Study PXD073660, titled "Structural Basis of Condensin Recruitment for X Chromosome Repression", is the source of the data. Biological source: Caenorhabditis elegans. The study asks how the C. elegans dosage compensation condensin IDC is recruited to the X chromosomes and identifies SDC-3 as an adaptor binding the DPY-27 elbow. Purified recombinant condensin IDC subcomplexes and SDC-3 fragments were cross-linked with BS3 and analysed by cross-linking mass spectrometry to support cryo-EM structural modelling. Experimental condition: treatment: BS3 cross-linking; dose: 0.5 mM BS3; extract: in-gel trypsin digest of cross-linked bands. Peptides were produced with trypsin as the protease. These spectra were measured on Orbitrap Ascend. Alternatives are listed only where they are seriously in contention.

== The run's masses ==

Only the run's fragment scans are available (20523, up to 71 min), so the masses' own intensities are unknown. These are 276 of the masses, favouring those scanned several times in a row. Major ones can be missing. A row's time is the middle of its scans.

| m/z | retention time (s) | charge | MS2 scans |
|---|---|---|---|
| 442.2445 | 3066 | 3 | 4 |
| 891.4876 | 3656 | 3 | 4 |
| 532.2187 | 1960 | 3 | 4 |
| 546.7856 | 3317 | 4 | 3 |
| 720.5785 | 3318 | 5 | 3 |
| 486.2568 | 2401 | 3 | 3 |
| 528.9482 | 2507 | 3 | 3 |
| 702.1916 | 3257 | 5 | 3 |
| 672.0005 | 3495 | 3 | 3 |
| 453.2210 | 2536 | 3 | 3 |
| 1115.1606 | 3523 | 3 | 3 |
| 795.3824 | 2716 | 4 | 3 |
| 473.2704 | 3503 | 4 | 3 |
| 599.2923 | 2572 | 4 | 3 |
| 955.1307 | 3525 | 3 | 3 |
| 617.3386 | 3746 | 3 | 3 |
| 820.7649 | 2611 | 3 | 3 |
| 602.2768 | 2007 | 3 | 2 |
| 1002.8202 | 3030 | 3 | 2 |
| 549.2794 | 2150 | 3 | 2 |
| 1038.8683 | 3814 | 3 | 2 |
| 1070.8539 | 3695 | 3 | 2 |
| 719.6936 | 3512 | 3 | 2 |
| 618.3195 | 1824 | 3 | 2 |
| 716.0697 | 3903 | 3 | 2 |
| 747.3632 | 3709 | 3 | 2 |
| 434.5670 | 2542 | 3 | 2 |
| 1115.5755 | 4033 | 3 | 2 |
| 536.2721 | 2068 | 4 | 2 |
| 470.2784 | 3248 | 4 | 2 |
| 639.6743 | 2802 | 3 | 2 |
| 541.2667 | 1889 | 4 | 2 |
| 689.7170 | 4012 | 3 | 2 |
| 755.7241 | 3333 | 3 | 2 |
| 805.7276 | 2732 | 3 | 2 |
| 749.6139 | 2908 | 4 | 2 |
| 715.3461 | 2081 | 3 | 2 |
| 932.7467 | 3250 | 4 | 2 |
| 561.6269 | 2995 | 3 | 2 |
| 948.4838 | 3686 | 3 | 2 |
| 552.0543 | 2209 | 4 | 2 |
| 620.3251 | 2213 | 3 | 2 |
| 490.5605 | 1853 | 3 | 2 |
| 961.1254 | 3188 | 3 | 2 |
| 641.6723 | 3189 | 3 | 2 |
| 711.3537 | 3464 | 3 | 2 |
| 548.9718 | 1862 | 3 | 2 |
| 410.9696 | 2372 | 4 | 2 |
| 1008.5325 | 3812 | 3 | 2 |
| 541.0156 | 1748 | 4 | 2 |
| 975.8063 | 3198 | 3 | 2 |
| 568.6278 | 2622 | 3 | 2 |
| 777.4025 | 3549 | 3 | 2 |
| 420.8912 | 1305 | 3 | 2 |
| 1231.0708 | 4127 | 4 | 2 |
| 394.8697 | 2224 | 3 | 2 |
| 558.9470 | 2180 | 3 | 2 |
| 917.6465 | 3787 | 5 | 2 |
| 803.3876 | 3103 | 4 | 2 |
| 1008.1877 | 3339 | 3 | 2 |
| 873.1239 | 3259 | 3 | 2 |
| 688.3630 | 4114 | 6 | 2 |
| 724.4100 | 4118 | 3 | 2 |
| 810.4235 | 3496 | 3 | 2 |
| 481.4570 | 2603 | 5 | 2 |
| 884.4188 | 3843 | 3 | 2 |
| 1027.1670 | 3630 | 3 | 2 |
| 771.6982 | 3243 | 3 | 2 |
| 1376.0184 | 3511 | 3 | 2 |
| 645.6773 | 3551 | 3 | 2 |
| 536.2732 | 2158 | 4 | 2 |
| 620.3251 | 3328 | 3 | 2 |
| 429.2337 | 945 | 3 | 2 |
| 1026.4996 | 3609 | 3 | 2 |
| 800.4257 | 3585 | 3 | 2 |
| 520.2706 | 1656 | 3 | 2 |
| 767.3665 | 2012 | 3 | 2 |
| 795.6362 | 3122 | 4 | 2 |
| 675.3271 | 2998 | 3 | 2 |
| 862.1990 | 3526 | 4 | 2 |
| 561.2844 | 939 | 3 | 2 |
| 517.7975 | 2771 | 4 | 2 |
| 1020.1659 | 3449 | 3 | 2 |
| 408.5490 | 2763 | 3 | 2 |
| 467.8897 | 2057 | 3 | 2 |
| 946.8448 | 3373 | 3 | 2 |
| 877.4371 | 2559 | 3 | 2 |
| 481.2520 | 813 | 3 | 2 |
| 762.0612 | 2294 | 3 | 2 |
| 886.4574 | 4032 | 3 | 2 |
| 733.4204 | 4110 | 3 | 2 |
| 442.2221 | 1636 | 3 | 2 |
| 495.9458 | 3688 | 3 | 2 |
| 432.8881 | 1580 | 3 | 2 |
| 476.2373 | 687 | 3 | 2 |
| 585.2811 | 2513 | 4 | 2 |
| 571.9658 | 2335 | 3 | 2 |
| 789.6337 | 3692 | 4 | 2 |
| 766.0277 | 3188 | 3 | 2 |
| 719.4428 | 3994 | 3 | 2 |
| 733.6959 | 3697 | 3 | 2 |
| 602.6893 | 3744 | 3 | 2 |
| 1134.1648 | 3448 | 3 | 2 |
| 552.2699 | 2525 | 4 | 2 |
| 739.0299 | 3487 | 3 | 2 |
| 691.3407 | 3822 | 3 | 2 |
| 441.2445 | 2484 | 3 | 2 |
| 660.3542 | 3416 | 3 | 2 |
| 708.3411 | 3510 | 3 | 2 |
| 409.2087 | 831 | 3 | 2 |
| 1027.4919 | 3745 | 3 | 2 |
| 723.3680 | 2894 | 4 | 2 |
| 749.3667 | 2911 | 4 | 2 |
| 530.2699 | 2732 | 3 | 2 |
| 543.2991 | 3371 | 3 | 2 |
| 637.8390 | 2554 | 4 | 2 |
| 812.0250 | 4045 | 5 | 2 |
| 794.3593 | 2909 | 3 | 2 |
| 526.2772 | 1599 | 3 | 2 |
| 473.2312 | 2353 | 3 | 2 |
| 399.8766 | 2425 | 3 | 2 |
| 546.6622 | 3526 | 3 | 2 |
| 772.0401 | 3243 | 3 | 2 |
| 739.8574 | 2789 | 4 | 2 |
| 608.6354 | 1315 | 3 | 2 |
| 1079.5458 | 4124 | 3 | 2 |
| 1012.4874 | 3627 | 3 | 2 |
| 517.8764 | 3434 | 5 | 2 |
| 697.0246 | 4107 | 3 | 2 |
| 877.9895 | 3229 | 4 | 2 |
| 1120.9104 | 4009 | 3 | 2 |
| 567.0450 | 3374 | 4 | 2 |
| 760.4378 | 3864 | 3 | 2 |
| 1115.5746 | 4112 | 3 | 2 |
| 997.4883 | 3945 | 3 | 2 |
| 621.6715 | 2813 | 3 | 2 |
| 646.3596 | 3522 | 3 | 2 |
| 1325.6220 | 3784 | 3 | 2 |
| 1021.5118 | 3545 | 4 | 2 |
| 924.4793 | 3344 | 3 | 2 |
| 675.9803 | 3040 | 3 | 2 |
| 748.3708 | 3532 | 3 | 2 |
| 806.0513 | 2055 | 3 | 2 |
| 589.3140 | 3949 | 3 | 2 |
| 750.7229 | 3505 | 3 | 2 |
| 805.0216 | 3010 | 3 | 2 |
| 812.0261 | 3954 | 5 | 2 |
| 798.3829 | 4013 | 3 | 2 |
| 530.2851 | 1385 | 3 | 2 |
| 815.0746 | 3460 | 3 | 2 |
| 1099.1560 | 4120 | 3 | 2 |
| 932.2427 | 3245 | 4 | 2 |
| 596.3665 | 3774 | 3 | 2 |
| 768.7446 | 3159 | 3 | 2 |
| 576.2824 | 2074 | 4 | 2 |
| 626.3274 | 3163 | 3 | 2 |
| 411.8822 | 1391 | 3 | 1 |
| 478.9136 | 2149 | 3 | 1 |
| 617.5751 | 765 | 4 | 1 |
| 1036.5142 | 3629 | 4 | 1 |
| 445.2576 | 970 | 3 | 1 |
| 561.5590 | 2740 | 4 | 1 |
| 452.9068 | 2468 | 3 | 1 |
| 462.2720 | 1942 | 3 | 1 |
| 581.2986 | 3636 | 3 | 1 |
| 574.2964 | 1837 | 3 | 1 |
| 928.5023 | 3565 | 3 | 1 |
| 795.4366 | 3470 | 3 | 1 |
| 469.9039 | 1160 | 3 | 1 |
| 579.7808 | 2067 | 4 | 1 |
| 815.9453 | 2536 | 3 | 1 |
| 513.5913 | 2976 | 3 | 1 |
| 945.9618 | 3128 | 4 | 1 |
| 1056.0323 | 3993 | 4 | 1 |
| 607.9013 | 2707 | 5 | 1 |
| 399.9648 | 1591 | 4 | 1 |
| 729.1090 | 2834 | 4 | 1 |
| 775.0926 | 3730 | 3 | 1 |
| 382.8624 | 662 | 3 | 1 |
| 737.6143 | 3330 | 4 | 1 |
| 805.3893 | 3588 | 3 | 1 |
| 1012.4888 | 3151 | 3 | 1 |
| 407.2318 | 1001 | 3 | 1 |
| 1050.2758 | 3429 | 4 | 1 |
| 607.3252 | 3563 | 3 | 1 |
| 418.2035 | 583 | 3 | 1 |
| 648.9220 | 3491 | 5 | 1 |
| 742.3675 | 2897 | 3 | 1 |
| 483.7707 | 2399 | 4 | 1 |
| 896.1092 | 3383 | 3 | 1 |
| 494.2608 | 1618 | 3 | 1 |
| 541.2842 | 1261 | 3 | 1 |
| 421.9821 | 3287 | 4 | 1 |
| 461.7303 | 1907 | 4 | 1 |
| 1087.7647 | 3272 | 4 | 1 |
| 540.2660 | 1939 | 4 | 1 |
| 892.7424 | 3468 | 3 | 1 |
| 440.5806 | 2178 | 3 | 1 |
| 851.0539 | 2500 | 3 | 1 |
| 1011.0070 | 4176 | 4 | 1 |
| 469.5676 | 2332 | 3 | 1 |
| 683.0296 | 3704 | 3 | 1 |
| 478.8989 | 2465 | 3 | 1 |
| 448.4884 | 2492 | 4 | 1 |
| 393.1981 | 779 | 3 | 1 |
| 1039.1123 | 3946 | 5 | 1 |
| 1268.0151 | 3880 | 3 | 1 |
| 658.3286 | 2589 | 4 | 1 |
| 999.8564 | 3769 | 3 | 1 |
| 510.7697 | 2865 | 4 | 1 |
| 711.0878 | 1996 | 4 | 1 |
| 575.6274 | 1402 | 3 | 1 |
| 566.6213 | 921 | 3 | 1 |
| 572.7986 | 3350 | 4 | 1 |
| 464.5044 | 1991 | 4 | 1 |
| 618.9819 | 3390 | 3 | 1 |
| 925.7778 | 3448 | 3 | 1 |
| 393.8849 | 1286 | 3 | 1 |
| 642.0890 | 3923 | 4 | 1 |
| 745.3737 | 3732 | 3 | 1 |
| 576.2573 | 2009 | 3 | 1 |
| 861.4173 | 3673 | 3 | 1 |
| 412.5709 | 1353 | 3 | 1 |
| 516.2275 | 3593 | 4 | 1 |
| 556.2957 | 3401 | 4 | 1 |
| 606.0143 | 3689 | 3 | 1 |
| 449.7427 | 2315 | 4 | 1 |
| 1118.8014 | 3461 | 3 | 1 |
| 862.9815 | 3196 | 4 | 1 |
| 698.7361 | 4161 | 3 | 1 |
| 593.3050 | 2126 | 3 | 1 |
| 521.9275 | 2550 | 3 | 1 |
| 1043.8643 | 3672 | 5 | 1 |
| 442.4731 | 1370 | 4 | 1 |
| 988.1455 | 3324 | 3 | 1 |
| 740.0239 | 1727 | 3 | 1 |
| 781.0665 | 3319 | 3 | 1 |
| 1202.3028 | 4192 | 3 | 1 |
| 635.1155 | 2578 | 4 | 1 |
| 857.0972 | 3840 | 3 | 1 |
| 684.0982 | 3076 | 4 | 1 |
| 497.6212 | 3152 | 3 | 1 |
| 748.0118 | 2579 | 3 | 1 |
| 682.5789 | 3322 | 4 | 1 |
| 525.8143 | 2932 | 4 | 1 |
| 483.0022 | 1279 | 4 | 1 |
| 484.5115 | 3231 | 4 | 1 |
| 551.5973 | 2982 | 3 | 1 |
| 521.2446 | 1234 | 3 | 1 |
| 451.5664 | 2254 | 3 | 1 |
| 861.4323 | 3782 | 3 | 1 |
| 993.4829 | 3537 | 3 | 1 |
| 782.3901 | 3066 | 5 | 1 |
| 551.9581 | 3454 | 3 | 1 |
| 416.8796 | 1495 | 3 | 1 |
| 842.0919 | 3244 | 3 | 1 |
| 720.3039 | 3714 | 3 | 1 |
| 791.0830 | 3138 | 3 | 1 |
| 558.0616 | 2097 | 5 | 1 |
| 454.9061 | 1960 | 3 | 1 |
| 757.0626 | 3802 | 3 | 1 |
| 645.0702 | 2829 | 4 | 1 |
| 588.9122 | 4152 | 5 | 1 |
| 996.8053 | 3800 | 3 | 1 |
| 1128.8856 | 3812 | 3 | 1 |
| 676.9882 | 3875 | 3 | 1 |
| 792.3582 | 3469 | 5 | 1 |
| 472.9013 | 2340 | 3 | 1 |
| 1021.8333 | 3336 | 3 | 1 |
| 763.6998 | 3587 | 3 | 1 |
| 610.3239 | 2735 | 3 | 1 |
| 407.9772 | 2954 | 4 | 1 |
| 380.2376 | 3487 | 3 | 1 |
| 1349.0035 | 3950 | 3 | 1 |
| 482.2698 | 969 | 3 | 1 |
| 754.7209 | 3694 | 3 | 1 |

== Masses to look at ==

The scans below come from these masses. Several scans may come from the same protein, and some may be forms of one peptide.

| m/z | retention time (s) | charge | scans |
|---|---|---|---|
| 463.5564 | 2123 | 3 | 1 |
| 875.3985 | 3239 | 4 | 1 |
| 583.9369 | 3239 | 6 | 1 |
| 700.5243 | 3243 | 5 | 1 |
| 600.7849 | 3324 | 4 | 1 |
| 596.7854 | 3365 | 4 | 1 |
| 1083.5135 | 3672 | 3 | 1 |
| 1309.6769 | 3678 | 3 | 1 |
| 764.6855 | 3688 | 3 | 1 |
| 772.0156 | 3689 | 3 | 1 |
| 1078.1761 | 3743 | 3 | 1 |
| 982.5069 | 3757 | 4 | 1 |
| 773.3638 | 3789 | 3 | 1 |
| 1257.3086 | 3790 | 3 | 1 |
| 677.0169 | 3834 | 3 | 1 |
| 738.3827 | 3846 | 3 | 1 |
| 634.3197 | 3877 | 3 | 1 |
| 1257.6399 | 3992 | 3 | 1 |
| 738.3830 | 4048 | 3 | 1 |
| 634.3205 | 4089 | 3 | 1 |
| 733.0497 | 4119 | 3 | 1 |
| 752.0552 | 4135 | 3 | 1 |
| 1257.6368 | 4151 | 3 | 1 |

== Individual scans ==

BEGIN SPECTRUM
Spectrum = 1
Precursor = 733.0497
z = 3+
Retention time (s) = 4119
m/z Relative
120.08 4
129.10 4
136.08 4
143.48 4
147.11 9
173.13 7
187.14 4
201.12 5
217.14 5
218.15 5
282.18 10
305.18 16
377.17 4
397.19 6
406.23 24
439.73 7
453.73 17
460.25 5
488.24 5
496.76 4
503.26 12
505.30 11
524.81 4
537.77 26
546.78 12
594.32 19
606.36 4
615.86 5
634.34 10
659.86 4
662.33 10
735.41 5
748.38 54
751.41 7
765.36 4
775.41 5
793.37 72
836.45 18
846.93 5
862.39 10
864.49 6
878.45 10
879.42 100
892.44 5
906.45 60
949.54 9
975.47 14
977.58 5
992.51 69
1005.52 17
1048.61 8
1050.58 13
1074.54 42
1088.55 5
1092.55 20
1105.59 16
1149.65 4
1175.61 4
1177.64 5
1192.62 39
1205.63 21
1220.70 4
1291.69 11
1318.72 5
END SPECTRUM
Annotation: a2 129.10, imm(Y) 136.08, y1 147.11, y2-17 201.12, y2 218.15, y3 305.18, b7^2 397.19, y4 406.23, b8^2 453.73, y9-17^2 488.24, y9^2 496.76, b9^2 503.26, y5 505.30, b10-18^2 537.77, b10^2 546.78, b11-18^2 594.32, y6 634.34, b12^2 659.86, b6 662.33, y7 748.38, b7 793.37, b15^2 846.93, y8-17 862.39, a8 878.45, y8 879.42, b8 906.45, y9-17 975.47, y9 992.51, b9 1005.52, b10-18 1074.54, b10 1092.55, y10 1105.59, a11 1177.64, y11 1192.62, b11 1205.63, y12 1291.69, b12 1318.72
Candidate sequences:
- GVRDYAMIVSLLMNEVTSAK (prob. 99%)
Protein: Chromosome condensation protein dpy-27 (dpy-27, P48996)

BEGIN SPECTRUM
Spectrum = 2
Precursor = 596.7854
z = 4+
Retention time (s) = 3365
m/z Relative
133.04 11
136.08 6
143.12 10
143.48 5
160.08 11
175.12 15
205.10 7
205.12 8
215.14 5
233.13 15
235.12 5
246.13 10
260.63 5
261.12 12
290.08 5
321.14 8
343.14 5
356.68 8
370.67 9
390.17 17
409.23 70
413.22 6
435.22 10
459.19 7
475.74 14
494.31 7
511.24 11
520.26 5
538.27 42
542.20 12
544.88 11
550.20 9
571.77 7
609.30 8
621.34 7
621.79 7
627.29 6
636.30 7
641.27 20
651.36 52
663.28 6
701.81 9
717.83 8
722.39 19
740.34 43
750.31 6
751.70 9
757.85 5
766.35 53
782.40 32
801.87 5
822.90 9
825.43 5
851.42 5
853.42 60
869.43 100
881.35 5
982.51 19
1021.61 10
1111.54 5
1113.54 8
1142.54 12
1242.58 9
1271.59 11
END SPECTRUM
Annotation: imm(C(cam)) 133.04, imm(Y) 136.08, y1 175.12, a2 205.10, y3^2 205.12, int. PH 235.12, y4-18^2 260.63, y4-17^2 261.12, int. EC(cam) 290.08, b6^2 321.14, b7^2 370.67, int. PYE 390.17, y3 409.23, y7^2 435.22, b9^2 475.74, y12^3 511.24, y4-18 520.26, y4 538.27, b5 542.20, int. PYEC(cam) 550.20, y9^2 571.77, b11^2 621.79, y10-18^2 627.29, y10^2 636.30, b6 641.27, y5 651.36, int. PYEC(cam)I 663.28, b12^2 701.81, y11^2 717.83, b7 740.34, int. PYEC(cam)IS 750.31, y19^3 751.70, y12-17^2 757.85, y12^2 766.35, y6 782.40, b14^2 801.87, y13^2 822.90, a8 825.43, y7-18 851.42, b8 853.42, y7 869.43, y8 982.51, b10 1113.54, y9 1142.54, b11 1242.58, y10 1271.59
Candidate sequences:
- MTDGHVVLPYEC(cam)ISMIEPHR (prob. 99%)
Protein: Chromosome condensation protein dpy-27 (dpy-27, P48996)

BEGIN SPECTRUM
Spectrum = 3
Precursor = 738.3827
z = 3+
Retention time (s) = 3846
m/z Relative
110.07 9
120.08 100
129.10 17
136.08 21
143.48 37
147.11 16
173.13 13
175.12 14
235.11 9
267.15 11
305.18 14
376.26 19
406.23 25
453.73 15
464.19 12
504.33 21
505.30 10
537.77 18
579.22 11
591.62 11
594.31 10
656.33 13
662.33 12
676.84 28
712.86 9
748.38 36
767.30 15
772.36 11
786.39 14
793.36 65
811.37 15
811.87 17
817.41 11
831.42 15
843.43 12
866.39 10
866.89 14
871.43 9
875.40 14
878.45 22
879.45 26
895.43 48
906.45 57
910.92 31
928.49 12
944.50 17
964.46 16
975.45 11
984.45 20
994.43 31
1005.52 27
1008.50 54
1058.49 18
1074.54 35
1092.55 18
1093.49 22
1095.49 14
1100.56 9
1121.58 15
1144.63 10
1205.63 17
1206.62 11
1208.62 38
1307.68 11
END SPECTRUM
Compared with scan 1, this peptide measures about 16.00 Da heavier. The peaks in common include scan 1's b9, b10, b11, y1, y3, y4, y5 and y7. Moved by the same mass: that scan's y8 to 895.43, y9 to 1008.50, y10 to 1121.58, y11 to 1208.62, y12 to 1307.68.
Annotation: a2 129.10, imm(Y) 136.08, y1 147.11, int. YA 235.11, y3 305.18, y4 406.23, b8^2 453.73, y5 505.30, b10-18^2 537.77, b11-18^2 594.31, b6 662.33, y7 748.38, b7 793.36, y8-64 831.42, a8 878.45, y8 895.43, b8 906.45, y9-64 944.50, b9 1005.52, y9 1008.50, b10-18 1074.54, b10 1092.55, y10 1121.58, b11 1205.63, y11 1208.62, y12 1307.68
Candidate sequences:
- GVRDYAMIVSLLM(ox)NEVTSAK (prob. 99%)
Protein: Chromosome condensation protein dpy-27 (dpy-27, P48996)

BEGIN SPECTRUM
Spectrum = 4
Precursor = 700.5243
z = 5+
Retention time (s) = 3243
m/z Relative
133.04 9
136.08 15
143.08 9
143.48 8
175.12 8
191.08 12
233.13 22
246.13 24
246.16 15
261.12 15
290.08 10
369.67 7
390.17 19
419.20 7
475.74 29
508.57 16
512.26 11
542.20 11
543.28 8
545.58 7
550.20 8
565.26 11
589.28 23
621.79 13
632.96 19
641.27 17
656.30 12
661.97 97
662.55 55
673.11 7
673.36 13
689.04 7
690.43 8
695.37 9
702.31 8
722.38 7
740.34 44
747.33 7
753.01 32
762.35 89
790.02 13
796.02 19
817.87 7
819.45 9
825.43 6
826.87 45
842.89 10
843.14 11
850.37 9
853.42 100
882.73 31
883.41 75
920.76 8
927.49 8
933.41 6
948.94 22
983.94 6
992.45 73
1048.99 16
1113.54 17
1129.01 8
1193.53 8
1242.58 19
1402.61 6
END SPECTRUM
Compared with scan 2, the neutral mass is about 1114.47 Da heavier. The peaks in common include scan 2's b6, b7, b8, b9^2, b10, b11, b11^2 and y1. Shifted by that mass, divided by the ion's charge: that scan's y3^2 to 762.35 (y12^2 here), y7^2 to 992.45 (y16^2 here), y9^2 to 1129.01 (y18^2 here), y10^2 to 1193.53 (y19^2 here), y12^3 to 882.73 (y21^3 here).
Annotation: imm(C(cam)) 133.04, imm(Y) 136.08, y1 175.12, int. PY-28 233.13, y2 246.16, int. PY 261.12, int. EC(cam) 290.08, int. PYE 390.17, b9^2 475.74, y12^3 508.57, y4 512.26, b5 542.20, int. PYEC(cam) 550.20, y14^3 589.28, b11^2 621.79, y15^3 632.96, b6 641.27, y16^3 661.97, b7 740.34, y18^3 753.01, y12^2 762.35, y19^3 796.02, y13-18^2 817.87, a8 825.43, y13^2 826.87, y20^3 850.37, b8 853.42, y21^3 882.73, y14^2 883.41, y7 933.41, y15^2 948.94, y16-17^2 983.94, y16^2 992.45, y17^2 1048.99, b10 1113.54, y18^2 1129.01, y19^2 1193.53, b11 1242.58, b12 1402.61
Candidate sequences:
- MTDGHVVLPYEC(cam)ISMIEPHREAYEEHEAR (prob. 99%)
Protein: Chromosome condensation protein dpy-27 (dpy-27, P48996)

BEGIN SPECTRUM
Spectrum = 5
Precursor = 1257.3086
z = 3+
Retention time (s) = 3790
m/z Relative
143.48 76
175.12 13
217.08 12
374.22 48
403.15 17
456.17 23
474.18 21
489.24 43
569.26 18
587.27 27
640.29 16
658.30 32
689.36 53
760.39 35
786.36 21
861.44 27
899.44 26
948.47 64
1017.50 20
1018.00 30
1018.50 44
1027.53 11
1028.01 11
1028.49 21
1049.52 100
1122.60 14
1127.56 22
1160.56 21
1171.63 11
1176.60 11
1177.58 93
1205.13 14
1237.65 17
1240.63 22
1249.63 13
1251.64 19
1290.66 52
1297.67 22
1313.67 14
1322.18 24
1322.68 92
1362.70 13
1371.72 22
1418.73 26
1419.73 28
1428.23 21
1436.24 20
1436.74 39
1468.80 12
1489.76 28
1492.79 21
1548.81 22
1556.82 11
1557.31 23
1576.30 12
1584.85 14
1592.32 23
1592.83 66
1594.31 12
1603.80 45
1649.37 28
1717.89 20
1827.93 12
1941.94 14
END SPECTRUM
Annotation: y1 175.12, b2 217.08, y3 374.22, b4 403.15, b5-18 456.17, b5 474.18, y4 489.24, b6-18 569.26, b6 587.27, b7-18 640.29, b7 658.30, y6 689.36, y7 760.39, b8 786.36, y8 861.44, b9 899.44, y9 948.47, b20-18^2 1018.50, b20^2 1027.53, b10 1028.49, y10 1049.52, b11 1127.56, y11-17 1160.56, y22^2 1171.63, b23^2 1176.60, y11 1177.58, b24^2 1240.63, p-17^3 1251.64, y12 1290.66, y25-17^2 1313.67, y25^2 1322.18, y26-18^2 1362.70, y26^2 1371.72, y13 1418.73, y13 isotope 1419.73, y27^2 1436.24, y27^2 isotope 1436.74, y14 1489.76, y28^2 1492.79, y29^2 1556.82, y29^2 isotope 1557.31, b31-17^2 1576.30, y30^2 1592.32, y30^2 isotope 1592.83, y15 1603.80
Candidate sequences:
- SEADALAQLEVGEDVKGIDIINAQLQTSTASIDAQR (prob. 99%)
Protein: Chromosome condensation protein dpy-27 (dpy-27, P48996)

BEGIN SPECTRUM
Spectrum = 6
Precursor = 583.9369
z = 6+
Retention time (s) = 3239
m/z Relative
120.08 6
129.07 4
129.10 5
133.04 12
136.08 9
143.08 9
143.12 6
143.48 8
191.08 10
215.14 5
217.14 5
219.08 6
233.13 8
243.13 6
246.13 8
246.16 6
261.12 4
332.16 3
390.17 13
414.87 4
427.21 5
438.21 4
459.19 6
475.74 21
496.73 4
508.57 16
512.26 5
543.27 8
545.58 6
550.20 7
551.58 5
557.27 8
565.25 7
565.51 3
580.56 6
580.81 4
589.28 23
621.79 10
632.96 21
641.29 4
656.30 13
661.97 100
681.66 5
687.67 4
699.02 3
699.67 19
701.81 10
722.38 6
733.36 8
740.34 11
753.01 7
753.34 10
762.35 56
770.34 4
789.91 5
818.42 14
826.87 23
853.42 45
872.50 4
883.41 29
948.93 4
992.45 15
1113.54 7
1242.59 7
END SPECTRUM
The same neutral mass as scan 4, in a different charge state and at about the same time. The peaks in common include scan 4's y13^2, y14^2, y14^3, y15^2, y15^3, y16^2, y16^3 and y18^3.
Annotation: imm(C(cam)) 133.04, imm(Y) 136.08, int. SM-28 191.08, int. IE-28 215.14, int. SM 219.08, int. PY-28 233.13, int. IE 243.13, y2 246.16, int. PY 261.12, int. ISM 332.16, int. PYE 390.17, b8^2 427.21, b9^2 475.74, y12^3 508.57, y4 512.26, int. PYEC(cam) 550.20, y13^3 551.58, b10^2 557.27, y14^3 589.28, b11^2 621.79, y15^3 632.96, y5 641.29, y16^3 661.97, y17^3 699.67, b12^2 701.81, b7 740.34, y18^3 753.01, y12-18^2 753.34, y12^2 762.35, y6 770.34, y13^2 826.87, b8 853.42, y14^2 883.41, y15^2 948.93, y16^2 992.45, b10 1113.54, b11 1242.59
Candidate sequences:
- MTDGHVVLPYEC(cam)ISMIEPHREAYEEHEAR (prob. 99%)
Protein: Chromosome condensation protein dpy-27 (dpy-27, P48996)

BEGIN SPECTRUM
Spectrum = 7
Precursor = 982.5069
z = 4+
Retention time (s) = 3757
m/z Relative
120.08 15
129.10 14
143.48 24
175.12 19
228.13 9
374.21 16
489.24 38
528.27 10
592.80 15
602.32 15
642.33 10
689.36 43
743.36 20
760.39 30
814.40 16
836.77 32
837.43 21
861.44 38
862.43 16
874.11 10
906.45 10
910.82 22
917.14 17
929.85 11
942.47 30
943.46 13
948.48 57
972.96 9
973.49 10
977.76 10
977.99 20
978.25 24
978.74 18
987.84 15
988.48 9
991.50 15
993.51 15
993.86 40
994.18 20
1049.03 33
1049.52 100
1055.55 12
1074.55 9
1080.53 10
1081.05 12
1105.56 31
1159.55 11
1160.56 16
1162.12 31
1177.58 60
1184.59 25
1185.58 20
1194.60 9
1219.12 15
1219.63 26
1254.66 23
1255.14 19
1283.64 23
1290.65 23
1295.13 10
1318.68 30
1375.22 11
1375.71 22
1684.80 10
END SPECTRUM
Annotation: y1 175.12, int. IN 228.13, y3 374.21, y4 489.24, b10^2 528.27, b11^2 592.80, y5 602.32, b12^2 642.33, y6 689.36, b7 743.36, y7 760.39, b8 814.40, b24^3 836.77, y8 861.44, b17^2 906.45, b26^3 917.14, b9 942.47, y9 948.48, p-18^4 977.76, p-17^4 977.99, p-17^4 isotope 978.25, b19^2 991.50, b28^3 993.51, b20^2 1049.03, y10 1049.52, b10 1055.55, b21^2 1105.56, y11-18 1159.55, y11-17 1160.56, b22^2 1162.12, y11 1177.58, b11 1184.59, b23^2 1219.12, b24^2 1254.66, b12 1283.64, y12 1290.65, b25^2 1318.68, b26^2 1375.22, b26^2 isotope 1375.71
Candidate sequences:
- RSEADALAQLEVGEDVKGIDIINAQLQTSTASIDAQR as its M+1 isotope (prob. 85%)
- anything else (prob. 15%)
Protein: Chromosome condensation protein dpy-27 (dpy-27, P48996)

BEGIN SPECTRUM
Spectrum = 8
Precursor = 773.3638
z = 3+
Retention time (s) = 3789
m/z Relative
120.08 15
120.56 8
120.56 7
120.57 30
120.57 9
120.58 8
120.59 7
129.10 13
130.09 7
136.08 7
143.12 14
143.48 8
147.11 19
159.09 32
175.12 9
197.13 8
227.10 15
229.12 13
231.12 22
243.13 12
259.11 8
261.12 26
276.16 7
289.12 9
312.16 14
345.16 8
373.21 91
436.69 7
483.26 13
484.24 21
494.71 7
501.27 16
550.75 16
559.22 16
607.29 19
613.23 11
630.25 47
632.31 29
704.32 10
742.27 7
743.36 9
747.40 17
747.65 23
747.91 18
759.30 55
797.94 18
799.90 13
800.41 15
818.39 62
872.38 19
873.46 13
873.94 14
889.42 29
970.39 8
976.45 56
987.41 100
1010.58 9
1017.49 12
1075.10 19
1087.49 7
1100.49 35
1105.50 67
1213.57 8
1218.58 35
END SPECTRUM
Annotation: y1-18 129.10, y1-17 130.09, y1 147.11, imm(W) 159.09, int. PE 227.10, int. LD 229.12, a2 231.12, int. EL 243.13, b2 259.11, y2 276.16, int. SAW 345.16, y3 373.21, y4-18 483.26, y4-17 484.24, y4 501.27, b5 559.22, b6-17 613.23, b6 630.25, y5 632.31, b7-17 742.27, b7 759.30, y6 818.39, b8 872.38, y7 889.42, b9-17 970.39, y8 976.45, b9 987.41, y9-18 1087.49, b10 1100.49, y9 1105.50, b11 1213.57, y10 1218.58
Candidate sequences:
- (+26)-TMADNAELDIIESAWMQPEK (prob. 35%)
- anything else (prob. 65%)
Protein: Chromosome condensation protein dpy-27 (dpy-27, P48996), if the peptide is right

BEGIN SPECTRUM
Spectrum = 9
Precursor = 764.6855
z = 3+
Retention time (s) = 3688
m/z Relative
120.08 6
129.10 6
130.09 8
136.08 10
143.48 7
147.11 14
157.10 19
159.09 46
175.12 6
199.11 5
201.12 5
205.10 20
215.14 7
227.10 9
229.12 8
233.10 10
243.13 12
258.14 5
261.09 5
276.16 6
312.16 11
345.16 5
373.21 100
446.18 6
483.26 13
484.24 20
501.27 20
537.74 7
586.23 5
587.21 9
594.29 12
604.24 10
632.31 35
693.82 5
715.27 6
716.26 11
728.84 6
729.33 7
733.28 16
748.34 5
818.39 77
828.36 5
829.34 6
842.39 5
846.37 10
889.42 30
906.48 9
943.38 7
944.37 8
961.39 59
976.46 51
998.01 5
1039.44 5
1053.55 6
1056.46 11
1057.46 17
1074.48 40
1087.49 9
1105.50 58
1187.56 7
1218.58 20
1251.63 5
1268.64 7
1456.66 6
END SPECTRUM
Annotation: y1-18 129.10, y1-17 130.09, y1 147.11, imm(W) 159.09, int. PE-28 199.11, int. LD-28 201.12, a2 205.10, int. EL-28 215.14, int. PE 227.10, int. LD 229.12, b2 233.10, int. EL 243.13, y2-18 258.14, y2 276.16, int. SAW 345.16, y3 373.21, int. WMQ 446.18, y4-18 483.26, y4-17 484.24, y4 501.27, b6-18 586.23, b6-17 587.21, b6 604.24, y5 632.31, b7-18 715.27, b7-17 716.26, b7 733.28, y6 818.39, b8-18 828.36, b8-17 829.34, b8 846.37, y7 889.42, b9-18 943.38, b9-17 944.37, b9 961.39, y8 976.46, b10-18 1056.46, b10-17 1057.46, b10 1074.48, y9-18 1087.49, y9 1105.50, b11 1187.56, y10 1218.58, b14-18 1456.66
Candidate sequences:
- TMADNAELDIIESAWMQPEK (prob. 99%)
Protein: Chromosome condensation protein dpy-27 (dpy-27, P48996)

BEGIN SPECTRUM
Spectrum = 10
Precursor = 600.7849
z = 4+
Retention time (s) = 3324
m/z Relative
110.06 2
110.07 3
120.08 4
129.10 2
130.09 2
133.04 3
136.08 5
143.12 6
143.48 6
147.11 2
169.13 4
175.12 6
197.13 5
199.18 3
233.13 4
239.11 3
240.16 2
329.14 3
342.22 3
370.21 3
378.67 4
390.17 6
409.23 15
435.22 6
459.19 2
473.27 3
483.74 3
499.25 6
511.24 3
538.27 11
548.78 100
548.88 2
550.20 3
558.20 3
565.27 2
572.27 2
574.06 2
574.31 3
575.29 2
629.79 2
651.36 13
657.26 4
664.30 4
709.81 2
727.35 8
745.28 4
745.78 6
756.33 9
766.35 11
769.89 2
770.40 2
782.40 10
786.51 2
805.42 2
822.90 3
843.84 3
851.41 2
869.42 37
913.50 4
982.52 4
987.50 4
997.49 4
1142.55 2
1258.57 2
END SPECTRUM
Relative to scan 2, the neutral mass is about 16.00 Da heavier. The peaks in common include that scan's y3, y4, y5, y6, y8, y9, y12^3 and y13^2. Moved by the same mass, divided by the ion's charge: scan 2's b5 to 558.20, b6 to 657.26, b6^2 to 329.14, b7 to 756.33, b7^2 to 378.67.
Annotation: imm(H) 110.07, imm(C(cam)) 133.04, imm(Y) 136.08, y1 175.12, b6^2 329.14, b7^2 378.67, int. PYE 390.17, y3 409.23, b8^2 435.22, b9^2 483.74, y12^3 511.24, y4 538.27, int. PYEC(cam) 550.20, b5 558.20, b10^2 565.27, b11^2 629.79, y5 651.36, b6 657.26, b12^2 709.81, b7 756.33, b13^2 766.35, y6 782.40, b8-64 805.42, y13^2 822.90, b8-18 851.41, b8 869.42, y8 982.52, y9 1142.55, b11 1258.57
Candidate sequences:
- M(ox)TDGHVVLPYEC(cam)ISMIEPHR (prob. 99%)
Protein: Chromosome condensation protein dpy-27 (dpy-27, P48996)

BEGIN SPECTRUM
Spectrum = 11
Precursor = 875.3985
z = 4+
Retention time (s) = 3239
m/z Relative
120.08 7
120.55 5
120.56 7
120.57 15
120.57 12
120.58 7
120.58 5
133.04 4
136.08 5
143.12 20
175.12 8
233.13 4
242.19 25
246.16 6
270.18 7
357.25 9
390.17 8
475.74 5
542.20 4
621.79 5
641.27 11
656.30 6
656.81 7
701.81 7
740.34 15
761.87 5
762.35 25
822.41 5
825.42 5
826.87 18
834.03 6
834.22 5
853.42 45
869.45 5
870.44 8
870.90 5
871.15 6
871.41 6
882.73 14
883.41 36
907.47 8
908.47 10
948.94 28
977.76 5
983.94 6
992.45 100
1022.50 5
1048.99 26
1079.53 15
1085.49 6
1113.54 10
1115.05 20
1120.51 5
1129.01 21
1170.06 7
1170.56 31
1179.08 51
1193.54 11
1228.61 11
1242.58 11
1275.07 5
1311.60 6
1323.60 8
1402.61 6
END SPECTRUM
Same neutral mass as scan 6, in a different charge state and at about the same time. Shared peaks include scan 6's b11^2, b12^2, y2, y12^2, y13^2, y14^2, y15^2 and y16^2.
Annotation: imm(C(cam)) 133.04, imm(Y) 136.08, y1 175.12, y2 246.16, int. PYE 390.17, b9^2 475.74, b5 542.20, b11^2 621.79, b6 641.27, b12^2 701.81, b7 740.34, y12^2 762.35, y13^2 826.87, b8 853.42, p-18^4 870.90, p-18^4 isotope 871.15, p-18^4 2nd isotope 871.41, y21^3 882.73, y14^2 883.41, y15^2 948.94, y16-17^2 983.94, y16^2 992.45, y17^2 1048.99, b10 1113.54, y18^2 1129.01, b11 1242.58, y20^2 1275.07, b12 1402.61
Candidate sequences:
- MTDGHVVLPYEC(cam)ISMIEPHREAYEEHEAR (prob. 99%)
Protein: Chromosome condensation protein dpy-27 (dpy-27, P48996)

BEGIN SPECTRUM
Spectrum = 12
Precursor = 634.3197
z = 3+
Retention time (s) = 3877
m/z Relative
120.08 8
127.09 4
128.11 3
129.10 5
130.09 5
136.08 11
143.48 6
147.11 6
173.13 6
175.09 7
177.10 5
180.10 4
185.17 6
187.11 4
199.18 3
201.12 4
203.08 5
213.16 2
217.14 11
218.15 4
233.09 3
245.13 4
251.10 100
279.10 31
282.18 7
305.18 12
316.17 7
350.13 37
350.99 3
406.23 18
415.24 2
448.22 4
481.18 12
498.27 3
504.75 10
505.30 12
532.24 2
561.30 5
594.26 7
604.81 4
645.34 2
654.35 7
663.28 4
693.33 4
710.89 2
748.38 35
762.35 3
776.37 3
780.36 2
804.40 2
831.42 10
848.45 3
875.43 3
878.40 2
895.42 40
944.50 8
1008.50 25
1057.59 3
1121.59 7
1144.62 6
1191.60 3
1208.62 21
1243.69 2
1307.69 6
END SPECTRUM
Compared with scan 3, this peptide measures about 312.19 Da lighter. Shared peaks include that scan's y4, y5, y7, y8, y9, y10, y11 and y12. Shifted by that mass: scan 3's b6 to 350.13 (b3 here), b7 to 481.18 (b4 here), b8 to 594.26 (b5 here), b9 to 693.33 (b6 here), b10 to 780.36 (b7 here).
Annotation: y1-18 129.10, y1-17 130.09, imm(Y) 136.08, y1 147.11, int. AM-28 175.09, int. IV-28 185.17, int. VS 187.11, y2-17 201.12, int. AM 203.08, int. IV 213.16, int. MI-28 217.14, y2 218.15, int. MI 245.13, a2 251.10, b2 279.10, y3 305.18, int. AMI 316.17, b3 350.13, y4 406.23, int. AMIV 415.24, y8^2 448.22, b4 481.18, y9^2 504.75, y5 505.30, y10^2 561.30, b5 594.26, y11^2 604.81, y12-18^2 645.34, y12^2 654.35, b6 693.33, y13^2 710.89, y7 748.38, b7-18 762.35, b7 780.36, y8-64 831.42, b8-18 875.43, y8 895.42, y9-64 944.50, y9 1008.50, y10-64 1057.59, y10 1121.59, y11-64 1144.62, y11-17 1191.60, y11 1208.62, y12-64 1243.69, y12 1307.69
Candidate sequences:
- DYAMIVSLLM(ox)NEVTSAK (prob. 99%)
Protein: Chromosome condensation protein dpy-27 (dpy-27, P48996)

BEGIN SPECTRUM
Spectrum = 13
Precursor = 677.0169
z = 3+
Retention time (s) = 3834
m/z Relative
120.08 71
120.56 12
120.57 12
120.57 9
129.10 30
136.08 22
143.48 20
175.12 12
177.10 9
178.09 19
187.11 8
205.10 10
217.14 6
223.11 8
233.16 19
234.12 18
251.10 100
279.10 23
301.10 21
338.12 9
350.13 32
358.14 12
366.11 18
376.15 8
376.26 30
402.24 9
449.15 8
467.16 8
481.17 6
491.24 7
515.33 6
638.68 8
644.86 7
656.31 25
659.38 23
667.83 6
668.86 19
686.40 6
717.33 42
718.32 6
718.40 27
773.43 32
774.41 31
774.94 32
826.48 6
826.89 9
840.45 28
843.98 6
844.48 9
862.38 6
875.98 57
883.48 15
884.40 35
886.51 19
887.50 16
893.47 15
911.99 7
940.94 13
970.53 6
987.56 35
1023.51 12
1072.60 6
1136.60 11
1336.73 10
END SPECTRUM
Compared with scan 12, the neutral mass is about 128.09 Da heavier. Shared peaks include scan 12's b2, b3 and b4. Moved by the same mass, divided by the ion's charge: scan 12's y8 to 1023.51 (y9 here), y9 to 1136.60 (y10 here), y11 to 1336.73 (y12 here), y11^2 to 668.86 (y12^2 here), y12^2 to 718.40 (y13^2 here).
Annotation: y1-18 129.10, imm(Y) 136.08, a2 251.10, b2 279.10, b3 350.13, b4 481.17, y12^2 668.86, y13-64^2 686.40, y13^2 718.40, y14^2 774.94, y15^2 840.45, y16-64^2 843.98, y16-64^2 isotope 844.48, y16^2 875.98, y9 1023.51, y10-64 1072.60, y10 1136.60, y12 1336.73
Candidate sequences:
- DYAMIVSLLM(ox)NEVTSAKK (prob. 90%)
Protein: Chromosome condensation protein dpy-27 (dpy-27, P48996)

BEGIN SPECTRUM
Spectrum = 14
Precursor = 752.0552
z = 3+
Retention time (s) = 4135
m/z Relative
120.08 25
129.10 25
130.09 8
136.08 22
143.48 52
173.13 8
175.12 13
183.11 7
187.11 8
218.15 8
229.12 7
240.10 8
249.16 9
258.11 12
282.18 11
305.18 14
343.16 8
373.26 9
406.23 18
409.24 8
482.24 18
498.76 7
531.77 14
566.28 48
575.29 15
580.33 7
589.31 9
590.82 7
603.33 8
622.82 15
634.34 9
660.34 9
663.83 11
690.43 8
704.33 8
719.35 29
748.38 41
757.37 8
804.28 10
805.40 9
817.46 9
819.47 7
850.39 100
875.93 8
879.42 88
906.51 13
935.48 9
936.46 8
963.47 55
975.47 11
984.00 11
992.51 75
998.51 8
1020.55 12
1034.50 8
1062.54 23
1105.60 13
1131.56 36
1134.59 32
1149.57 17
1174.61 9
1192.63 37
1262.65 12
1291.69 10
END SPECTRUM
Annotation: a2 129.10, y1-17 130.09, imm(Y) 136.08, int. VS 187.11, y2 218.15, int. EV 229.12, y3 305.18, int. NEV 343.16, y4 406.23, b8^2 482.24, b9^2 531.77, b10-18^2 566.28, b10^2 575.29, b11-18^2 622.82, y6 634.34, b6 719.35, y7 748.38, b7 850.39, y8 879.42, a8 935.48, b8 963.47, y9-17 975.47, y9 992.51, b9 1062.54, y10 1105.60, b10-18 1131.56, b10 1149.57, y11-18 1174.61, y11 1192.63, b11 1262.65, y12 1291.69
Candidate sequences:
- GVRD(cam)YAMIVSLLMNEVTSAK (prob. 45%)
- (cam)-GVRDYAMIVSLLMNEVTSAK (prob. 5%)
- anything else (prob. 50%)
Protein: Chromosome condensation protein dpy-27 (dpy-27, P48996), if the peptide is right

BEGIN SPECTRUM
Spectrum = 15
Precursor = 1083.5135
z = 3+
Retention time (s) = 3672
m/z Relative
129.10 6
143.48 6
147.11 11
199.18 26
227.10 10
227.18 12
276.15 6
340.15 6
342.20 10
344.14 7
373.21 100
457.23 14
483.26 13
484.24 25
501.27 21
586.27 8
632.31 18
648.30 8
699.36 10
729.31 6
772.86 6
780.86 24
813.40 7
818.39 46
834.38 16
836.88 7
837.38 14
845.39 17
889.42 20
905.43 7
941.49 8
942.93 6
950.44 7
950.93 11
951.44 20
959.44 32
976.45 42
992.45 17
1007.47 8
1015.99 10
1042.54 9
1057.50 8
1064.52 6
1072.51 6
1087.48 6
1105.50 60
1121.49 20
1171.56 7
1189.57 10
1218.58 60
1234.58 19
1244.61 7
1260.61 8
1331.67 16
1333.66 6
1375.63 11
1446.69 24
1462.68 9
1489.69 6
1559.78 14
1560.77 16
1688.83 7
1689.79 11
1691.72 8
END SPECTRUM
Against scan 9, the neutral mass is about 956.48 Da heavier. The peaks in common include that scan's y3, y4, y5, y6, y7, y8, y9 and y10. Moved by the same mass: scan 9's b2 to 1189.57 (b10 here).
Annotation: y1-18 129.10, y1 147.11, a2 199.18, int. PE 227.10, b2 227.18, y2 276.15, b3 342.20, int. IDD 344.14, y3 373.21, b4 457.23, y4-18 483.26, y4-17 484.24, y4 501.27, y5 632.31, b6 699.36, b14^2 780.86, b7 813.40, y6 818.39, b15-17^2 836.88, b15-17^2 isotope 837.38, b15^2 845.39, y7 889.42, b8 941.49, b17-18^2 950.44, b17-17^2 950.93, b17-17^2 isotope 951.44, b17^2 959.44, y8 976.45, b18-17^2 1007.47, b18^2 1015.99, b9 1042.54, y9-18 1087.48, y9 1105.50, b10-18 1171.56, b10 1189.57, y10 1218.58, b11 1260.61, y11 1331.67, b12 1375.63, y12 1446.69, b13 1489.69, y13 1559.78, y13 isotope 1560.77, y14 1688.83
Candidate sequences:
- IIDDLENKTM(ox)ADNAELDIIESAWMQPEK (prob. 99%)
Protein: Chromosome condensation protein dpy-27 (dpy-27, P48996)

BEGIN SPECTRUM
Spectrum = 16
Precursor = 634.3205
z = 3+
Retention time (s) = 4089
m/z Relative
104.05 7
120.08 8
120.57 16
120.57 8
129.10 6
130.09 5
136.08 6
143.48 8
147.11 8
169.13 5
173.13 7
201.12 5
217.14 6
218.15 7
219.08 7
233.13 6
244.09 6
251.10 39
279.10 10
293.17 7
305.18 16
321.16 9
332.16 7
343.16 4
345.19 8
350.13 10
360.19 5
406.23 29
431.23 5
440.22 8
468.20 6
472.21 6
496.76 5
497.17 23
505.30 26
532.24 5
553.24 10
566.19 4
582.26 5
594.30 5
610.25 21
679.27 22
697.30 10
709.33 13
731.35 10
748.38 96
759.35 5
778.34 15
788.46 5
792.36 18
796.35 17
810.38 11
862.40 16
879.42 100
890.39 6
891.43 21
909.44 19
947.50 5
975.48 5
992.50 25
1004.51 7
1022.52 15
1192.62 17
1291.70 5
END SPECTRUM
Same precursor as scan 12, but 4 min later. A modification may sit on another residue here, which would move the fragments between the two sites. The peaks in common include that scan's b2, b3, y1, y2, y3, y4, y5 and y7.
Annotation: imm(M) 104.05, y1-18 129.10, y1-17 130.09, imm(Y) 136.08, y1 147.11, y2-17 201.12, y2 218.15, int. AM(ox) 219.08, int. NE 244.09, a2 251.10, b2 279.10, y3 305.18, int. AM(ox)I 332.16, int. NEV 343.16, b3 350.13, int. M(ox)IV 360.19, y4 406.23, int. AM(ox)IV 431.23, y8^2 440.22, y9^2 496.76, b4 497.17, y5 505.30, a5 582.26, b5 610.25, b6 709.33, y7-17 731.35, y7 748.38, b7-18 778.34, b7 796.35, y8-17 862.40, y8 879.42, b8-18 891.43, b8 909.44, y9-17 975.48, y9 992.50, b9-18 1004.51, b9 1022.52, y11 1192.62, y12 1291.70
Candidate sequences:
- DYAM(ox)IVSLLMNEVTSAK (prob. 99%)
Protein: Chromosome condensation protein dpy-27 (dpy-27, P48996)

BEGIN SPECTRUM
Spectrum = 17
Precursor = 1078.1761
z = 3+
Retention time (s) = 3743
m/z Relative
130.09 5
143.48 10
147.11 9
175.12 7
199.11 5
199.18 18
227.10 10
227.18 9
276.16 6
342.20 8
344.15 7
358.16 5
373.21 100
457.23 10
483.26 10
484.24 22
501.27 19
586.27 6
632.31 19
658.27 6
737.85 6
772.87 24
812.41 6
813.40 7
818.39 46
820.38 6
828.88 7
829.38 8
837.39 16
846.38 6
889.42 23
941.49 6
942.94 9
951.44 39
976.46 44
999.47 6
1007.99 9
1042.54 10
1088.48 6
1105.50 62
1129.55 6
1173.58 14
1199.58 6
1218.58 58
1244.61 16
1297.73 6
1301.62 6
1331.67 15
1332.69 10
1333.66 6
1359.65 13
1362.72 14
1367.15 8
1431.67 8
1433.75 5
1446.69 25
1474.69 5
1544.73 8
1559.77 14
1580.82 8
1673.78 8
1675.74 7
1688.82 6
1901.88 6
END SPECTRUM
Relative to scan 15, the neutral mass is about 16.01 Da lighter. The peaks in common include that scan's y7, y8, y9, y10, y11, y12, y13 and y14. Shifted by that mass, divided by the ion's charge: that scan's b10 to 1173.58, b11 to 1244.61, b14^2 to 772.87, b15^2 to 837.39, b17^2 to 951.44.
Annotation: y1-17 130.09, y1 147.11, int. PE-28 199.11, a2 199.18, int. PE 227.10, b2 227.18, y2 276.16, b3 342.20, int. IDD 344.15, int. DLE 358.16, y3 373.21, b4 457.23, y4-18 483.26, y4-17 484.24, y4 501.27, y5 632.31, b14^2 772.87, b7 813.40, y6 818.39, b15-17^2 828.88, b15-17^2 isotope 829.38, b15^2 837.39, y7 889.42, b8 941.49, b17-17^2 942.94, b17^2 951.44, y8 976.46, b18-17^2 999.47, b18^2 1007.99, b9 1042.54, y9 1105.50, b10 1173.58, b22-17^2 1199.58, y10 1218.58, b11 1244.61, y11 1331.67, b12 1359.65, y12 1446.69, b14 1544.73, y13 1559.77, b15 1673.78, y14 1688.82, b17 1901.88
Candidate sequences:
- IIDDLENKTMADNAELDIIESAWMQPEK (prob. 90%)
Protein: Chromosome condensation protein dpy-27 (dpy-27, P48996)

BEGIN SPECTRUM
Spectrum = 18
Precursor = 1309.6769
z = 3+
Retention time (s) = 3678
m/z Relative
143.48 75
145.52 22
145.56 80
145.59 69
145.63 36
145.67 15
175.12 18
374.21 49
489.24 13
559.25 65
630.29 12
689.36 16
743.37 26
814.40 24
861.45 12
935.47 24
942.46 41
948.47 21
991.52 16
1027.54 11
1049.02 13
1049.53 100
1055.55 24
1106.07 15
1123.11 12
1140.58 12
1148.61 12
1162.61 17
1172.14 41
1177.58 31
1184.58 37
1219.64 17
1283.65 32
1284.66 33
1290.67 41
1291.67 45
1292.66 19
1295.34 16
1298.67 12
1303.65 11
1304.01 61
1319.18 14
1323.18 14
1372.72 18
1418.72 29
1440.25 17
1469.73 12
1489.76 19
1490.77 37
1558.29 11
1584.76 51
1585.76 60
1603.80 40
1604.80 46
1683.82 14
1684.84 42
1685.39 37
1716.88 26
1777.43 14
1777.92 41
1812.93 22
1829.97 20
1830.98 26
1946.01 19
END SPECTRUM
Annotation: y1 175.12, y3 374.21, y4 489.24, b5 559.25, b6 630.29, y6 689.36, b7 743.37, b8 814.40, y8 861.45, b9 942.46, y9 948.47, b19^2 991.52, b20^2 1049.02, y10 1049.53, b10 1055.55, y11 1177.58, b11 1184.58, b12 1283.65, y24-18^2 1284.66, y12 1290.67, y12 isotope 1291.67, p-17^3 1303.65, y13 1418.72, b14 1469.73, y14 1489.76, y14 isotope 1490.77, b15 1584.76, b15 isotope 1585.76, y15 1603.80, y15 isotope 1604.80, b16 1683.82, y16 1716.88, y34^2 1777.43, y17-17 1812.93, y17 1829.97, y17 isotope 1830.98
Candidate sequences:
- RSEADALAQLEVGEDVKGIDIINAQLQTSTASIDAQR as its M+1 isotope (prob. 55%)
- anything else (prob. 45%)
Protein: Chromosome condensation protein dpy-27 (dpy-27, P48996), if the peptide is right

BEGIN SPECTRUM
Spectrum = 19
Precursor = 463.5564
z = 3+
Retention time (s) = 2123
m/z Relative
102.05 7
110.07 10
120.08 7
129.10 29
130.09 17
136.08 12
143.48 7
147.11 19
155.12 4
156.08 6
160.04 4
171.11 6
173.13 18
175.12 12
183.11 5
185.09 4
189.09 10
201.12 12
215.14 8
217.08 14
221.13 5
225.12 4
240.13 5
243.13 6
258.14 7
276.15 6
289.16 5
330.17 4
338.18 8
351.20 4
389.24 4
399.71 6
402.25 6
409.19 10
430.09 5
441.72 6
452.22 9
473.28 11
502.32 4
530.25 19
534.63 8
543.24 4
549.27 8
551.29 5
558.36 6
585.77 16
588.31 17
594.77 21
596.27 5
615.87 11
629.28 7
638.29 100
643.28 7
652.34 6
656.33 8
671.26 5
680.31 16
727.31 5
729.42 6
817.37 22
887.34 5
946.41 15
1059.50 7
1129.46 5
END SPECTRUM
Annotation: imm(E) 102.05, imm(H) 110.07, y1-18 129.10, y1-17 130.09, y1 147.11, a2 173.13, b2-18 183.11, int. SE-28 189.09, b2 201.12, int. EL-28 215.14, int. SE 217.08, int. EL-18 225.12, int. EL 243.13, y2-18 258.14, y2 276.15, b3 330.17, y3 389.24, y6^2 409.19, y8^2 530.25, y4 549.27, y9-18^2 585.77, y9^2 594.77, y10-18^2 629.28, y10^2 638.29, y5 680.31, y6 817.37, y7 946.41, y8 1059.50
Candidate sequences:
- LSELEHMC(cam)LEK (prob. 99%)
Protein: Chromosome condensation protein dpy-27 (dpy-27, P48996)

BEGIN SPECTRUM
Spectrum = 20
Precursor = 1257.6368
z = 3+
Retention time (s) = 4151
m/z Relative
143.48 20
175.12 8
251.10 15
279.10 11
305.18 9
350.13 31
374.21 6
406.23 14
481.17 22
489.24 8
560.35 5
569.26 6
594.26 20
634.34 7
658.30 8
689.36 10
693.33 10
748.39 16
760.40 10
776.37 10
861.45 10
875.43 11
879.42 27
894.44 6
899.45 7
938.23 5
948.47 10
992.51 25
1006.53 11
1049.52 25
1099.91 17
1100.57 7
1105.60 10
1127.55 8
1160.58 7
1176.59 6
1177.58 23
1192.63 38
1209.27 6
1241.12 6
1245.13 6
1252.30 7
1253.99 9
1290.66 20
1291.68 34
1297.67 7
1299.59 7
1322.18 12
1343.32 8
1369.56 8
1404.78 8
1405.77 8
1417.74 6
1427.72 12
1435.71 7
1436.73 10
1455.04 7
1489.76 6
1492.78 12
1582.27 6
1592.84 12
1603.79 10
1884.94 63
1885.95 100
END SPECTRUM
Annotation: y1 175.12, y3 374.21, y4 489.24, b6-18 569.26, b7 658.30, y6 689.36, y7 760.40, y8 861.45, b9 899.45, y9 948.47, y10 1049.52, b11 1127.55, b23^2 1176.59, y11 1177.58, y12 1290.66, y25^2 1322.18, y27-17^2 1427.72, y14 1489.76, y28^2 1492.78, y15 1603.79
Candidate sequences:
- SEADALAQLEVGEDVKGIDIINAQLQTSTASIDAQR as its M+1 isotope (prob. 65%)
- SEADALAQLEVGEDVKGIDIIN(deam)AQLQTSTASIDAQR (prob. 10%)
- SEADALAQ(deam)LEVGEDVKGIDIINAQLQTSTASIDAQR (prob. 5%)
- anything else (prob. 20%)
Protein: Chromosome condensation protein dpy-27 (dpy-27, P48996), if the peptide is right

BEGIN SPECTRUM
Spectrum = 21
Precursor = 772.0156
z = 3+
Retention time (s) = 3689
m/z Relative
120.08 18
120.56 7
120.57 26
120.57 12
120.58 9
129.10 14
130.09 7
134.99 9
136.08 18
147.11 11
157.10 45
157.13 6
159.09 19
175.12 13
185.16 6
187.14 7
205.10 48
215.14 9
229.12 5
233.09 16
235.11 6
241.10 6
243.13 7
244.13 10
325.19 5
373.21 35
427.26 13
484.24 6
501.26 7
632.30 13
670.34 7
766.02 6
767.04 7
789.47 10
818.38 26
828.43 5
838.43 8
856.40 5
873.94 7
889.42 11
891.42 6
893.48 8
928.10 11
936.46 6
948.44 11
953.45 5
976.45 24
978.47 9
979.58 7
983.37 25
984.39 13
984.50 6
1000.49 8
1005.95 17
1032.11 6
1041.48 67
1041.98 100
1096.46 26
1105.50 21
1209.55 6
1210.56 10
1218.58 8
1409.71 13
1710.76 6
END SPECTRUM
Compared with scan 9, this peptide measures about 21.99 Da heavier. The peaks in common include scan 9's y3, y4, y5, y6, y7, y8, y9 and y10. Moved by the same mass: that scan's b9 to 983.37, b10 to 1096.46, b11 to 1209.55.
Annotation: y1-18 129.10, y1-17 130.09, y1 147.11, imm(W) 159.09, a2 205.10, int. EL-28 215.14, b2 233.09, int. EL 243.13, y3 373.21, y4-17 484.24, y4 501.26, y5 632.30, p-18^3 766.02, y6 818.38, y7 889.42, y15^2 891.42, y16^2 948.44, y8 976.45, b9 983.37, y17^2 1005.95, y18^2 1041.48, y18^2 isotope 1041.98, b10 1096.46, y9 1105.50, b11 1209.55, y10 1218.58
Candidate sequences:
- TMADNAELDIIESAWMQPEK + a sodium ion in place of a proton (+21.982 Da) (site open) (prob. 90%)
Protein: Chromosome condensation protein dpy-27 (dpy-27, P48996)

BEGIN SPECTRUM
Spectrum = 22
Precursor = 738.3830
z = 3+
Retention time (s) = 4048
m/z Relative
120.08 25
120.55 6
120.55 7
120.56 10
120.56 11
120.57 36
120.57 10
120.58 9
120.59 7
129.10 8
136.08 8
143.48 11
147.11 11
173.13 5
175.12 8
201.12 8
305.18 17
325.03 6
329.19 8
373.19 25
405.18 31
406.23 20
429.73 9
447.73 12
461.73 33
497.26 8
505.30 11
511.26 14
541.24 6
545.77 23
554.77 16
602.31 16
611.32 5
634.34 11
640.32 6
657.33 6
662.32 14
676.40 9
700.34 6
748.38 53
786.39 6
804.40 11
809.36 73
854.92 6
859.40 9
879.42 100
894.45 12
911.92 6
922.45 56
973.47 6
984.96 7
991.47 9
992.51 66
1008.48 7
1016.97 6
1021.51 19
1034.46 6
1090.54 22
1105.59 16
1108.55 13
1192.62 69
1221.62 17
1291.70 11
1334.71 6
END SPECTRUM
The same precursor as scan 3, but 3 min later. A modification may sit on another residue here, which would move the fragments between the two sites. Shared peaks include that scan's b6, y1, y3, y4, y5 and y7.
Annotation: a2 129.10, imm(Y) 136.08, y1 147.11, y2-17 201.12, y3 305.18, b7^2 405.18, y4 406.23, b8^2 461.73, y5 505.30, b9^2 511.26, b10-18^2 545.77, b10^2 554.77, b11-18^2 602.31, b11^2 611.32, y6 634.34, b6 662.32, y7 748.38, b7 809.36, b15^2 854.92, y8 879.42, a8 894.45, b8 922.45, y9 992.51, b9 1021.51, b10-18 1090.54, y10 1105.59, b10 1108.55, y11 1192.62, b11 1221.62, y12 1291.70, b12 1334.71
Candidate sequences:
- GVRDYAM(ox)IVSLLMNEVTSAK (prob. 99%)
Protein: Chromosome condensation protein dpy-27 (dpy-27, P48996)

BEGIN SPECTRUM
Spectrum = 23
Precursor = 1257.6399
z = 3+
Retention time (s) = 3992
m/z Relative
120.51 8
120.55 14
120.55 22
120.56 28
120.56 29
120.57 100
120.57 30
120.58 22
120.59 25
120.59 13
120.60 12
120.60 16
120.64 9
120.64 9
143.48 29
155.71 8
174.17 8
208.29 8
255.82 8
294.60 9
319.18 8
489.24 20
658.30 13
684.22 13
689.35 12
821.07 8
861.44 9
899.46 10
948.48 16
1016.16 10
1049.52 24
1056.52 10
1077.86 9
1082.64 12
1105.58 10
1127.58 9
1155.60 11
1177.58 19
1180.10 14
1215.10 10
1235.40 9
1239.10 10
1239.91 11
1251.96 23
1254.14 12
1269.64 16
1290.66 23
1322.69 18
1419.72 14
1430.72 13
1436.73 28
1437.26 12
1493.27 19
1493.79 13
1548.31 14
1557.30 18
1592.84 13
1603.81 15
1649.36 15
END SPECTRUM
Annotation: y4 489.24, b7 658.30, y6 689.35, y8 861.44, b9 899.46, y9 948.48, y10 1049.52, b11 1127.58, y11 1177.58, p-17^3 1251.96, y12 1290.66, y25^2 1322.69, y13 1419.72, y27^2 1436.73, y28^2 1493.27, y29-18^2 1548.31, y29^2 1557.30, y30^2 1592.84, y31^2 1649.36
Candidate sequences:
- SEADALAQLEVGEDVKGIDIINAQ(deam)LQTSTASIDAQR (prob. 30%)
- SEADALAQLEVGEDVKGIDIIN(deam)AQLQTSTASIDAQR (prob. 30%)
- anything else (prob. 40%)
Protein: Chromosome condensation protein dpy-27 (dpy-27, P48996), if the peptide is right

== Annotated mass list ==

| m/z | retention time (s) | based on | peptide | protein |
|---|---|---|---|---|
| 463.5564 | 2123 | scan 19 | LSELEHMC(cam)LEK | dpy-27 |
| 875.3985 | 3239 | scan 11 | MTDGHVVLPYEC(cam)ISMIEPHREAYEEHEAR | dpy-27 |
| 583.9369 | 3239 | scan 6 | MTDGHVVLPYEC(cam)ISMIEPHREAYEEHEAR | dpy-27 |
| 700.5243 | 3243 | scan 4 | MTDGHVVLPYEC(cam)ISMIEPHREAYEEHEAR | dpy-27 |
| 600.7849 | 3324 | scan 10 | M(ox)TDGHVVLPYEC(cam)ISMIEPHR | dpy-27 |
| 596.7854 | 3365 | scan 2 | MTDGHVVLPYEC(cam)ISMIEPHR | dpy-27 |
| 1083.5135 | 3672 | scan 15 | IIDDLENKTM(ox)ADNAELDIIESAWMQPEK | dpy-27 |
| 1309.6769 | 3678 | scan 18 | RSEADALAQLEVGEDVKGIDIINAQLQTSTASIDAQR as its M+1 isotope (uncertain) | dpy-27, if the peptide is right |
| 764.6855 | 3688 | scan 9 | TMADNAELDIIESAWMQPEK | dpy-27 |
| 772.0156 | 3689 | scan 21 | TMADNAELDIIESAWMQPEK + a sodium ion in place of a proton (+21.982 Da) (site open) | dpy-27 |
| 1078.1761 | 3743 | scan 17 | IIDDLENKTMADNAELDIIESAWMQPEK | dpy-27 |
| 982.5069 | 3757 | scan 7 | RSEADALAQLEVGEDVKGIDIINAQLQTSTASIDAQR as its M+1 isotope | dpy-27 |
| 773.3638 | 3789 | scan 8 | (+26)-TMADNAELDIIESAWMQPEK (only a guess) | dpy-27, if the peptide is right |
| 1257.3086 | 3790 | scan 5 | SEADALAQLEVGEDVKGIDIINAQLQTSTASIDAQR | dpy-27 |
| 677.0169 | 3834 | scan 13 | DYAMIVSLLM(ox)NEVTSAKK | dpy-27 |
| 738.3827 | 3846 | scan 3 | GVRDYAMIVSLLM(ox)NEVTSAK | dpy-27 |
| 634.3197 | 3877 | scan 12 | DYAMIVSLLM(ox)NEVTSAK | dpy-27 |
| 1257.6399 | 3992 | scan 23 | SEADALAQLEVGEDVKGIDIINAQ(deam)LQTSTASIDAQR (only a guess) | dpy-27, if the peptide is right |
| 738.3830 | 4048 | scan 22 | GVRDYAM(ox)IVSLLMNEVTSAK | dpy-27 |
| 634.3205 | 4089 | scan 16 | DYAM(ox)IVSLLMNEVTSAK | dpy-27 |
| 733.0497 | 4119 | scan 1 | GVRDYAMIVSLLMNEVTSAK | dpy-27 |
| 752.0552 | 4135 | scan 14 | GVRD(cam)YAMIVSLLMNEVTSAK (only a guess) | dpy-27, if the peptide is right |
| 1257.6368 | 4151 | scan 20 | SEADALAQLEVGEDVKGIDIINAQLQTSTASIDAQR as its M+1 isotope (uncertain) | dpy-27, if the peptide is right |

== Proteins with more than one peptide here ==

- Scans 1, 2, 3, 4, 5, 6, 7, 9, 10, 11, 12, 13, 15, 16, 17, 19, 21 and 22: 10 peptides of Chromosome condensation protein dpy-27 (dpy-27, P48996). These scans cover residues 953-1000, 1037-1064, 1083-1111 and 1143-1163 of its 1469 residues. Scans 8, 14, 18, 20 and 23 may belong here too.